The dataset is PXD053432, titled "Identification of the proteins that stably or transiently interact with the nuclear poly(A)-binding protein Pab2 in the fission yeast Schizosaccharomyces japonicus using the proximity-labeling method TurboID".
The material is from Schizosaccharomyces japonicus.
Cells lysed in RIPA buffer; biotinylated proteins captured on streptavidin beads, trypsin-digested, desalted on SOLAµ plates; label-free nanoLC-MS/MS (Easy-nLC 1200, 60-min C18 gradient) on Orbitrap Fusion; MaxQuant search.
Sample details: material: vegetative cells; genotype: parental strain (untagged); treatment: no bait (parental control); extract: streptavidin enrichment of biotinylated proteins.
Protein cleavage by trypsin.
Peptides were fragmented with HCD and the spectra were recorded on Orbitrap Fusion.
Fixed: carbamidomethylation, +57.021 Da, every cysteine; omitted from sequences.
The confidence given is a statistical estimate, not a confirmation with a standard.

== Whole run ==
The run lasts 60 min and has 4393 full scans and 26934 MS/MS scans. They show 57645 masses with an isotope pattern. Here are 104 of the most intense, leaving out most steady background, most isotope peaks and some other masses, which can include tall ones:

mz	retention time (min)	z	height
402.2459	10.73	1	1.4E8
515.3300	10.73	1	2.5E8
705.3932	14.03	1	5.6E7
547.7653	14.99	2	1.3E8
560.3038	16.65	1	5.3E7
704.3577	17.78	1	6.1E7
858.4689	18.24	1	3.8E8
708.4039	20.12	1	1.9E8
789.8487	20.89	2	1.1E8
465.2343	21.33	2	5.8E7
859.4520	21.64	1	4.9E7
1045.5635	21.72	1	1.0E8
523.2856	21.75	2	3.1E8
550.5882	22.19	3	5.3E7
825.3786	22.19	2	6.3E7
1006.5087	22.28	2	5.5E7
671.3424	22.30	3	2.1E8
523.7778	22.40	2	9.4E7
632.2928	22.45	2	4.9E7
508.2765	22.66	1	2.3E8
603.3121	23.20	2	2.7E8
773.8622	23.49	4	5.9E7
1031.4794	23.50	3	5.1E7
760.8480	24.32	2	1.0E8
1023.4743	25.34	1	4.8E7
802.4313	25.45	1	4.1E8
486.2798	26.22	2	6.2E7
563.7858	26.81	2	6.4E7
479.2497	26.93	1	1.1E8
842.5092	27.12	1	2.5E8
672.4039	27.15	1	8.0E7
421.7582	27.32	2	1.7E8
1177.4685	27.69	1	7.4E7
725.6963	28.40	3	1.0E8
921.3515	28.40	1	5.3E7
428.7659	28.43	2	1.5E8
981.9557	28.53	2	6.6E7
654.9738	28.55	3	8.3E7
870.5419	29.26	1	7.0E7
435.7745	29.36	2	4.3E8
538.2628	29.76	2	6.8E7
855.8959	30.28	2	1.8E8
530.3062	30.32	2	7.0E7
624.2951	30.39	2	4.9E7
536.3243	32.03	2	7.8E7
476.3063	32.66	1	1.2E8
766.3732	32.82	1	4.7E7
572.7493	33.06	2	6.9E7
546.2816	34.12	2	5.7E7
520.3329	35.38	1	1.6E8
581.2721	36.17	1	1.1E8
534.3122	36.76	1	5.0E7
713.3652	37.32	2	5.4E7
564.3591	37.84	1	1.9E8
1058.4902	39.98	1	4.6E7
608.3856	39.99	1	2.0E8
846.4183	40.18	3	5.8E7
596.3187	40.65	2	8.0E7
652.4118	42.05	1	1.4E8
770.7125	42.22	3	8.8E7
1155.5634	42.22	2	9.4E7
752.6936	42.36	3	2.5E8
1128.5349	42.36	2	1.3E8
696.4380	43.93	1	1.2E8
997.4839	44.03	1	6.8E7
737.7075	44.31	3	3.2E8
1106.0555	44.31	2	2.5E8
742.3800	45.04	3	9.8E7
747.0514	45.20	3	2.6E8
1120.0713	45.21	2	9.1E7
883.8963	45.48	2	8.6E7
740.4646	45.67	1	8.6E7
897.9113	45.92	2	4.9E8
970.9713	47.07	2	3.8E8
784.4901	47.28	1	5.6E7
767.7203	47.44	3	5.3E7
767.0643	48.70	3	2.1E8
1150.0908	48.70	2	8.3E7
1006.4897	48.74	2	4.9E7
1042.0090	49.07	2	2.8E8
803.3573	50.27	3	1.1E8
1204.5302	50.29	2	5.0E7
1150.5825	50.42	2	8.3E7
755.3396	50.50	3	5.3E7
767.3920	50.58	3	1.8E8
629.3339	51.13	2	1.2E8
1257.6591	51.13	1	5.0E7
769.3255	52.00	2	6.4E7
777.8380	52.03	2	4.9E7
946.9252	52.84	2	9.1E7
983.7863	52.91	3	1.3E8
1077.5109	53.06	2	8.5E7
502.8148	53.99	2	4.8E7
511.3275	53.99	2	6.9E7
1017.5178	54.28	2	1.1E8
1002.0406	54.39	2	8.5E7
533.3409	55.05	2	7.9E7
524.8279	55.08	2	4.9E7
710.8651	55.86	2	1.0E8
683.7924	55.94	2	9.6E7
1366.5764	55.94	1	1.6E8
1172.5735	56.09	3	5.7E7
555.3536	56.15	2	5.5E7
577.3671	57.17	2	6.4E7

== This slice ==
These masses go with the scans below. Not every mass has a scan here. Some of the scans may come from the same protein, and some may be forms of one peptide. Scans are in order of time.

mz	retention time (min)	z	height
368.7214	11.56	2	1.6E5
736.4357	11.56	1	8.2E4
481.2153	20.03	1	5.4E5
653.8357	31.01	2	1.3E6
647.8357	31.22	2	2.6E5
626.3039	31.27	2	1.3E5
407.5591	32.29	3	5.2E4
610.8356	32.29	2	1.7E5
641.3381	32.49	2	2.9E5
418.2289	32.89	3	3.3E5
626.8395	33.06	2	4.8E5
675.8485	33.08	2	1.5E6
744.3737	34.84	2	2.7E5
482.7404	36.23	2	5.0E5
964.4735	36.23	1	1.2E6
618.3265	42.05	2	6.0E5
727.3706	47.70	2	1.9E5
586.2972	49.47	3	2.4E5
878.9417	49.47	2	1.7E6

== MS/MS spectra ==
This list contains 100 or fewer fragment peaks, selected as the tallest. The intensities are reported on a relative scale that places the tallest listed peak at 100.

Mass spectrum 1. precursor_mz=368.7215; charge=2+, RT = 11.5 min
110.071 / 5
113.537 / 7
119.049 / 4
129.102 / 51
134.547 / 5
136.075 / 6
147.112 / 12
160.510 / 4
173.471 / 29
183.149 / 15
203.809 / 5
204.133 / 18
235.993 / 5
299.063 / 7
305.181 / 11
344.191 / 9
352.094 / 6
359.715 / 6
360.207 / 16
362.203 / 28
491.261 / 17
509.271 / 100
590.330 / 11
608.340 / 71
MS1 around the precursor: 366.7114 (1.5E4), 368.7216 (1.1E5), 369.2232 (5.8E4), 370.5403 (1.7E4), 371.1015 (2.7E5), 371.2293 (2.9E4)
What each peak is: 147.11 y(1), 204.13 y(2), 305.18 y(3), 362.20 y(4), 509.27 y(5), 608.34 y(6), 590.33 b(6), 129.10 y(1)-H2O, 344.19 y(4)-H2O, 491.26 y(5)-H2O, 359.72 p-H2O++, 360.21 p-NH3++
Candidate: KVFGTGK (99%)
Protein: 40S ribosomal protein S24 (rps24b, B6JVQ3)

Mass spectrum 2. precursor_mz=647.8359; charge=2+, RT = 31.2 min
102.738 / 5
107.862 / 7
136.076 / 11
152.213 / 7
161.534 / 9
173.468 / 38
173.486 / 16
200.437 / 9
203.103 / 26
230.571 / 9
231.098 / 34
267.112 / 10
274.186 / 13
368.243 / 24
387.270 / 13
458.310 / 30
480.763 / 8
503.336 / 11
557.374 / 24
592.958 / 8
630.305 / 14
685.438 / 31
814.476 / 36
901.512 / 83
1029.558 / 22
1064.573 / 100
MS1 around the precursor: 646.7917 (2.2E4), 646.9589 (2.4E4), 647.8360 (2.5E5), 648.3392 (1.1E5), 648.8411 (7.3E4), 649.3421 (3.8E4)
What each peak is: 274.19 y(2), 387.27 y(3), 458.31 y(4), 557.37 y(5), 685.44 y(6), 814.48 y(7), 901.51 y(8), 1064.57 y(9), 231.10 b(2), 203.10 a(2), 136.08 Y immonium
Candidate: TEYSEQVAIVR (99%)
Protein: Aspartate--tRNA ligase, cytoplasmic (drs1, B6K008)

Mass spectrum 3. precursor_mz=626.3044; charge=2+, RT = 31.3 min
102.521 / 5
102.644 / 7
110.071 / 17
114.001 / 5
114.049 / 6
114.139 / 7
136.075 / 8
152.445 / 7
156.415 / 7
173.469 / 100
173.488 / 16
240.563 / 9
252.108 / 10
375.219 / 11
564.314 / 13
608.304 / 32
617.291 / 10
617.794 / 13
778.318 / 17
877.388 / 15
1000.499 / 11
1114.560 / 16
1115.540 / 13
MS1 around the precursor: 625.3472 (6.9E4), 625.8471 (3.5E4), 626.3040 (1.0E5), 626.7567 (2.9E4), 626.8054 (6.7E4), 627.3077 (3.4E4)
What each peak is: 375.22 y(3), 1000.50 y(8), 1114.56 y(9), 252.11 b(2), 778.32 b(6), 877.39 b(7), 617.29 p-H2O++, 617.79 p-NH3++, 110.07 H immonium, 136.08 Y immonium
Candidate: HNTDFYVIDK (90%)
Protein: Aspartate--tRNA ligase, cytoplasmic (drs1, B6K008)

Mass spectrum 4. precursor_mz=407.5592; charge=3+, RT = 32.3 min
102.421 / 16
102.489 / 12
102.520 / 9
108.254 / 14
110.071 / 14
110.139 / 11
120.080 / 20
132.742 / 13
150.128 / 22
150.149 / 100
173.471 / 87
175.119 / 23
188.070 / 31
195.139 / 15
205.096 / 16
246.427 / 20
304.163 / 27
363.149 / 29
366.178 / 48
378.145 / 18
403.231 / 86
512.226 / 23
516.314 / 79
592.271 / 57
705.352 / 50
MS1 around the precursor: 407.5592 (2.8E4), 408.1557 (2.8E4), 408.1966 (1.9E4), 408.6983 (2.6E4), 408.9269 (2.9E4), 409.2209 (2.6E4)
What each peak is: 175.12 y(1), 304.16 y(2), 403.23 y(3), 516.31 y(4), 366.18 b(3), 592.27 b(5), 705.35 b(6), 110.07 H immonium
Candidate: IHDPELLVER (99%)
Protein: Aspartate--tRNA ligase, cytoplasmic (drs1, B6K008)

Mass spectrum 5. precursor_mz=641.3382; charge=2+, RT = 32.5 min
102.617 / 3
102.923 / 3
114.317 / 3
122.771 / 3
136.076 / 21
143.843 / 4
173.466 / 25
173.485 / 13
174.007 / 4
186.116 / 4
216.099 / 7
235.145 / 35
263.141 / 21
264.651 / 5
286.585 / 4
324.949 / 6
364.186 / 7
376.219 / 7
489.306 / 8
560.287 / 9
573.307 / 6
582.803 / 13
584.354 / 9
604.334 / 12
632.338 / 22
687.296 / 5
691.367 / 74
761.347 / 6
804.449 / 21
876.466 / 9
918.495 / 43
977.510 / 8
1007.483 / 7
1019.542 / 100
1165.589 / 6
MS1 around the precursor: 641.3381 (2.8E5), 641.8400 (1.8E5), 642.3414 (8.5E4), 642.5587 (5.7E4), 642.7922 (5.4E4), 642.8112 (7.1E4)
What each peak is: 376.22 y(4), 489.31 y(5), 604.33 y(6), 691.37 y(7), 804.45 y(8), 918.50 y(9), 1019.54 y(10), 263.14 b(2), 364.19 b(3), 1165.59 y(11)-NH3, 582.80 y(11)-H2O++, 573.31 b(5)-H2O, 235.15 a(2), 632.34 p-H2O++, 216.10 internal TN, 136.08 Y immonium
Candidate: VYTNISDISAAK (99%)
Protein: Aspartate--tRNA ligase, cytoplasmic (drs1, B6K008)

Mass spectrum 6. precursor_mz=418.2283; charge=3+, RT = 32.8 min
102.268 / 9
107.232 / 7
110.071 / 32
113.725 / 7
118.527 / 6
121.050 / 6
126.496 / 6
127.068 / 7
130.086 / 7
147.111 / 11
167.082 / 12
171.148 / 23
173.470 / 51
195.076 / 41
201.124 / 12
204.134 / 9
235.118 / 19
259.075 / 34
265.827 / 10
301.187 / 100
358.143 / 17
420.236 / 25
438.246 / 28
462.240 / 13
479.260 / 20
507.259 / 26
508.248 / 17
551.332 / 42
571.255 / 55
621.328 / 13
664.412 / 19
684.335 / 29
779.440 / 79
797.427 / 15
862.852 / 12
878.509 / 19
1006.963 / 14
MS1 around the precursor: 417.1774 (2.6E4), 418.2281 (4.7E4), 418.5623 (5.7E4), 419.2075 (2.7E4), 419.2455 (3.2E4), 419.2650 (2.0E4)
What each peak is: 147.11 y(1), 204.13 y(2), 301.19 y(3), 438.25 y(4), 551.33 y(5), 664.41 y(6), 779.44 y(7), 878.51 y(8), 130.09 y(1)-NH3, 420.24 y(4)-H2O, 259.08 b(2)-NH3, 358.14 b(3)-NH3, 571.26 b(5)-H2O, 684.34 b(6)-H2O, 797.43 b(7)-H2O, 235.12 internal HP, 479.26 internal DILH, 110.07 H immonium
Candidate: QM[Oxidation]VVDILHPGK (99%)
Protein: 40S ribosomal protein S24 (rps24b, B6JVQ3)

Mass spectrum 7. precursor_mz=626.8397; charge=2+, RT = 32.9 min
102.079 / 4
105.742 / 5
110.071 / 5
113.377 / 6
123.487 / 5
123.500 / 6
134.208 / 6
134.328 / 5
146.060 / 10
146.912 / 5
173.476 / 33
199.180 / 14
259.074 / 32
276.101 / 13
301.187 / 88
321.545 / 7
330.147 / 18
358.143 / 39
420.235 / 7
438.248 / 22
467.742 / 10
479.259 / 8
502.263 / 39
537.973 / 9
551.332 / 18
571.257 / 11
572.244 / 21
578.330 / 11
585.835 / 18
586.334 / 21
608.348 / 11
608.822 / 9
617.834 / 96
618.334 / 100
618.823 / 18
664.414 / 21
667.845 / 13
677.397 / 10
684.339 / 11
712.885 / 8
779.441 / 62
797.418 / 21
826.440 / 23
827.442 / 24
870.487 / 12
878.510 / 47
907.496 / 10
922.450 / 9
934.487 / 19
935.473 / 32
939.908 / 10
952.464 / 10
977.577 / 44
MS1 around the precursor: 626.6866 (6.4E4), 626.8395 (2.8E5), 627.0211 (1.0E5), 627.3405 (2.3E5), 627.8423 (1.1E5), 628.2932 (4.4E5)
Same neutral mass as scan 6, at another charge and at about the same time. Recurring here: that scan's y(3), y(4), y(5), y(6), y(7) and y(8).
What each peak is: 301.19 y(3), 438.25 y(4), 551.33 y(5), 664.41 y(6), 779.44 y(7), 878.51 y(8), 977.58 y(9), 276.10 b(2), 420.24 y(4)-H2O, 259.07 b(2)-NH3, 358.14 b(3)-NH3, 571.26 b(5)-H2O, 572.24 b(5)-NH3, 684.34 b(6)-H2O, 797.42 b(7)-H2O, 934.49 b(8)-H2O, 935.47 b(8)-NH3, 467.74 b(8)-H2O++, 617.83 p-H2O++, 479.26 internal DILH, 110.07 H immonium, 618.33 p-H2O++ 13C
Candidate: QM[Oxidation]VVDILHPGK (99%)
Protein: 40S ribosomal protein S24 (rps24b, B6JVQ3)

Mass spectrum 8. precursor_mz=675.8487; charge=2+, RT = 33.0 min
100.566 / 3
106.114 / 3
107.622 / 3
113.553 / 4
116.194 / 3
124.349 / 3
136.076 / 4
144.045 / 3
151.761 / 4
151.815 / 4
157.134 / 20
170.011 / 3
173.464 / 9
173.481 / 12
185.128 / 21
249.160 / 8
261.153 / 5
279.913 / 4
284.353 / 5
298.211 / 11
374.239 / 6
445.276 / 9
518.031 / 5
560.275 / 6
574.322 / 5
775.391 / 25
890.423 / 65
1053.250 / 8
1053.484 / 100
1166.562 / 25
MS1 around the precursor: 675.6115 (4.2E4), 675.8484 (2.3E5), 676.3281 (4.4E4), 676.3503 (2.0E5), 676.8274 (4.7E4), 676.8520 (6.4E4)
What each peak is: 261.15 y(2), 374.24 y(3), 445.28 y(4), 574.32 y(5), 775.39 y(7), 890.42 y(8), 1053.48 y(9), 1166.56 y(10), 185.13 b(2), 298.21 b(3), 157.13 a(2), 136.08 Y immonium
Candidate: ALIYDSNEALNK (99%)
Protein: 40S ribosomal protein S24 (rps24b, B6JVQ3)

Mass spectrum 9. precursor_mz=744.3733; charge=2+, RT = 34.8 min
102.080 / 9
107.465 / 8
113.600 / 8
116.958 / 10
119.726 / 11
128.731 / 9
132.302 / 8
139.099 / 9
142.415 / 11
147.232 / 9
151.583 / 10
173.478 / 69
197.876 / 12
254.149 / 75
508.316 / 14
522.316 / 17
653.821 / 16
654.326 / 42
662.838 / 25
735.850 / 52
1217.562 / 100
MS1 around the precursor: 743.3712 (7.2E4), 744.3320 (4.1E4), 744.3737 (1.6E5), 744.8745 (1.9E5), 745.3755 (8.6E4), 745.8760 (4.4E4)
What each peak is: none
Candidate: unidentified

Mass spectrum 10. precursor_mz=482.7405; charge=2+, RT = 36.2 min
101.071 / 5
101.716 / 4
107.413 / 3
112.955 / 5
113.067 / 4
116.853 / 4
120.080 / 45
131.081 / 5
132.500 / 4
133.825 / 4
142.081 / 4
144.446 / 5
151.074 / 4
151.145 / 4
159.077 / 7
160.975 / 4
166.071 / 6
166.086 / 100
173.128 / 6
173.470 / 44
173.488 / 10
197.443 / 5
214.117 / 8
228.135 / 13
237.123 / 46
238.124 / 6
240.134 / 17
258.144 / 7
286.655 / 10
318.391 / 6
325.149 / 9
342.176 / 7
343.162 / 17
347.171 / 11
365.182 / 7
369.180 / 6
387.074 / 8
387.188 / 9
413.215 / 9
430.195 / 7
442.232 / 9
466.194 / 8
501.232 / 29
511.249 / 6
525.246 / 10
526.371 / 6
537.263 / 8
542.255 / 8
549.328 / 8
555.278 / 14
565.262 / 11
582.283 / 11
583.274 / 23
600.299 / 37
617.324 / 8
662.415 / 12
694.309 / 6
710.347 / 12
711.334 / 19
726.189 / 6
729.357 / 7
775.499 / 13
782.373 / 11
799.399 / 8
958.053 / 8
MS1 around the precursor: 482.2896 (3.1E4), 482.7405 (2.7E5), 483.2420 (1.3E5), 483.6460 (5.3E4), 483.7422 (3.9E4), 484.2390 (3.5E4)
What each peak is: 166.09 y(1), 237.12 y(2), 365.18 y(3), 159.08 b(2), 258.14 b(3), 387.19 b(4), 501.23 b(5), 600.30 b(6), 799.40 b(8), 347.17 y(3)-H2O, 240.13 b(3)-H2O, 369.18 b(4)-H2O, 582.28 b(6)-H2O, 583.27 b(6)-NH3, 710.35 b(7)-H2O, 711.33 b(7)-NH3, 782.37 b(8)-NH3, 131.08 a(2), 214.12 internal NV, 228.14 internal VQ, 325.15 internal VEN-H2O, 342.18 internal NVQ, 343.16 internal VEN, 413.22 internal NVQA, 430.20 internal SVEN, 442.23 internal VENV, 101.07 Q immonium, 120.08 F immonium
Candidate: ASVENVQAF (99%)
Protein: 40S ribosomal protein S24 (rps24b, B6JVQ3)

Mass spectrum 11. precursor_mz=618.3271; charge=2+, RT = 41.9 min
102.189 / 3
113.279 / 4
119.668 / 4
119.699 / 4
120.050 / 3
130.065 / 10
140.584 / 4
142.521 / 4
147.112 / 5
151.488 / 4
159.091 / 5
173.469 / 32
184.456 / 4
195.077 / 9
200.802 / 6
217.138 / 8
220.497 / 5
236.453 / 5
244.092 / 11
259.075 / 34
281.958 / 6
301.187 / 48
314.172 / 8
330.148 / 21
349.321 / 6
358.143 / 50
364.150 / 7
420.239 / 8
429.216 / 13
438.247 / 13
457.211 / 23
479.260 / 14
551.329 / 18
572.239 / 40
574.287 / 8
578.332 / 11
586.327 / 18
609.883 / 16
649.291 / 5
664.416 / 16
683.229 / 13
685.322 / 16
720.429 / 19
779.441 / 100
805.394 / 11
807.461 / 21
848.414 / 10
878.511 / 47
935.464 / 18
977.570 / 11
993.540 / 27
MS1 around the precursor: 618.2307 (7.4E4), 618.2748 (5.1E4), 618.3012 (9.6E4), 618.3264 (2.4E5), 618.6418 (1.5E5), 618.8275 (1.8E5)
Relative to scan 6, the neutral mass is about 17.02 Da lighter. The peaks in common include scan 6's y(1), y(3), y(4), y(5), y(6), y(7) and y(8).
What each peak is: 147.11 y(1), 301.19 y(3), 438.25 y(4), 551.33 y(5), 664.42 y(6), 779.44 y(7), 878.51 y(8), 977.57 y(9), 259.08 b(2), 358.14 b(3), 457.21 b(4), 572.24 b(5), 685.32 b(6), 935.46 b(8), 420.24 y(4)-H2O, 195.08 b(2)-CH4SO, 330.15 a(3), 429.22 a(4), 586.33 p-CH4SO++, 314.17 internal VVD, 479.26 internal DILH
Candidate: [Gln->pyro-Glu]-QM[Oxidation]VVDILHPGK (99%)
Protein: 40S ribosomal protein S24 (rps24b, B6JVQ3)

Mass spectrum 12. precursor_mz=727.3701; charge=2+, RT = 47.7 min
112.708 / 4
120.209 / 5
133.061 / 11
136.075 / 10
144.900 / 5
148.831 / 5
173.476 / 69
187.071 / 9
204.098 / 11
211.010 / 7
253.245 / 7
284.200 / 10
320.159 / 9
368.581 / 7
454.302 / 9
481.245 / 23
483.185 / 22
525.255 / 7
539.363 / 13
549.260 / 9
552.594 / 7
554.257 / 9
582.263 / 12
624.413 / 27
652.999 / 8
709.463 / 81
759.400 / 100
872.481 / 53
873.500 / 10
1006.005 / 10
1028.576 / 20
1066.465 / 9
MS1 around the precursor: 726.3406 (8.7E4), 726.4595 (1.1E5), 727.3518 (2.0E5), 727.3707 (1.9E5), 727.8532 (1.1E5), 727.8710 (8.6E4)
What each peak is: 549.26 y(5), 759.40 y(7), 872.48 y(8), 1028.58 y(10), 483.19 b(4), 582.26 b(5), 554.26 a(5), 320.16 internal YGV, 136.08 Y immonium
Candidate: DFYGVLPLNNSSK (90%)
Protein: Aspartate--tRNA ligase, cytoplasmic (drs1, B6K008)

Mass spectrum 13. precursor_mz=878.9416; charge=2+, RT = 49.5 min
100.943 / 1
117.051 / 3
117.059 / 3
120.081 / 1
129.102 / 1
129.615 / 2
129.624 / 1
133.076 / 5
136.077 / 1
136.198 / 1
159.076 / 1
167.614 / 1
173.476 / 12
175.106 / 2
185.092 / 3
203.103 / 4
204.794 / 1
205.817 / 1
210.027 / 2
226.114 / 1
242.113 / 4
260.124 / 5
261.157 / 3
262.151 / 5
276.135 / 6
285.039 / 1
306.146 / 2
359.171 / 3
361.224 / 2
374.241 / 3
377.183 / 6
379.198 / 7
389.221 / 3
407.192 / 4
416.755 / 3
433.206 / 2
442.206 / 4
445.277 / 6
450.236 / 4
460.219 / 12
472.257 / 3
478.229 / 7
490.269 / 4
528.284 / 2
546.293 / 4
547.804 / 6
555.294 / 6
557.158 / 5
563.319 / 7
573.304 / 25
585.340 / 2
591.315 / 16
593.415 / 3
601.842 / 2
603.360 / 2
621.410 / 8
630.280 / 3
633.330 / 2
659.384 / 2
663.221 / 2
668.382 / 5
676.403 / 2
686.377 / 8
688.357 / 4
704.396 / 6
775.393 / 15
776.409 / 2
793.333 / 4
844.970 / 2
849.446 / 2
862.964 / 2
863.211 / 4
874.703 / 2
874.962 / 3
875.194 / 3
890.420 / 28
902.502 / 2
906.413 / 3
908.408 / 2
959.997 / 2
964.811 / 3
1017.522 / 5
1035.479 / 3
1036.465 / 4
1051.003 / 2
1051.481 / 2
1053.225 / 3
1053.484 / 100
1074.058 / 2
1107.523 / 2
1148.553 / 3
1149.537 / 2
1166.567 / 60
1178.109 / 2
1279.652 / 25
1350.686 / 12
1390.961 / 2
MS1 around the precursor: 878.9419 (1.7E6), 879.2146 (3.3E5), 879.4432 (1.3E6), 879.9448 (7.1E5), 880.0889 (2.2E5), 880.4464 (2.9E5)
Against scan 8, the neutral mass is about 406.19 Da heavier. Recurring here: scan 8's y(2), y(3), y(4), y(7), y(8), y(9) and y(10). Shifted by that mass: scan 8's b(2) to 591.32 (b(6) here), b(3) to 704.40 (b(7) here).
What each peak is: 261.16 y(2), 374.24 y(3), 445.28 y(4), 688.36 y(6), 775.39 y(7), 890.42 y(8), 1053.48 y(9), 1166.57 y(10), 1279.65 y(11), 1350.69 y(12), 203.10 b(2), 260.12 b(3), 407.19 b(4), 478.23 b(5), 591.32 b(6), 704.40 b(7), 129.10 y(1)-H2O, 1035.48 y(9)-H2O, 1036.47 y(9)-NH3, 1148.55 y(10)-H2O, 1149.54 y(10)-NH3, 185.09 b(2)-H2O, 242.11 b(3)-H2O, 460.22 b(5)-H2O, 573.30 b(6)-H2O, 849.45 b(8)-H2O, 175.11 a(2), 379.20 a(4), 450.24 a(5), 563.32 a(6), 676.40 a(7), 159.08 internal TG, 276.14 internal GFA, 306.15 internal TGF, 377.18 internal TGFA, 389.22 internal GFAL, 120.08 F immonium, 136.08 Y immonium
Candidate: TTGFALIYDSNEALNK (99%)
Protein: 40S ribosomal protein S24 (rps24b, B6JVQ3)

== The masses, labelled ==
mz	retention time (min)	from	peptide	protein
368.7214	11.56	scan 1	KVFGTGK	rps24b
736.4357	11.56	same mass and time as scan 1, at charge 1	KVFGTGK	rps24b
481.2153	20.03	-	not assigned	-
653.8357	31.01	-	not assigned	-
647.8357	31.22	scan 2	TEYSEQVAIVR	drs1
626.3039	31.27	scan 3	HNTDFYVIDK	drs1
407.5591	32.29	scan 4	IHDPELLVER	drs1
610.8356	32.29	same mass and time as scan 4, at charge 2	IHDPELLVER	drs1
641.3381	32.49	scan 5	VYTNISDISAAK	drs1
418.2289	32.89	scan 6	QM[Oxidation]VVDILHPGK	rps24b
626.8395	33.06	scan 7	QM[Oxidation]VVDILHPGK	rps24b
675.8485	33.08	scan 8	ALIYDSNEALNK	rps24b
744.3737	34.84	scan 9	not assigned	-
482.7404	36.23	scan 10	ASVENVQAF	rps24b
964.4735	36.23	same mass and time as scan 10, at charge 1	ASVENVQAF	rps24b
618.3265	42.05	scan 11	[Gln->pyro-Glu]-QM[Oxidation]VVDILHPGK	rps24b
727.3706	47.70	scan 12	DFYGVLPLNNSSK	drs1
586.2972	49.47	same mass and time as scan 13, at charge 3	TTGFALIYDSNEALNK	rps24b
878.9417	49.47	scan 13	TTGFALIYDSNEALNK	rps24b

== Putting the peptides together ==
- Scans 1, 6, 7, 8, 10, 11 and 13: 5 peptides of 40S ribosomal protein S24 (rps24b, B6JVQ3). These scans cover residues 22-32, 50-58, 69-84 and 117-123 of its 132 residues.
- Scans 2, 3, 4, 5 and 12: 5 peptides of Aspartate--tRNA ligase, cytoplasmic (drs1, B6K008). These scans cover residues 74-86, 91-102, 377-387, 462-471 and 510-519 of its 579 residues.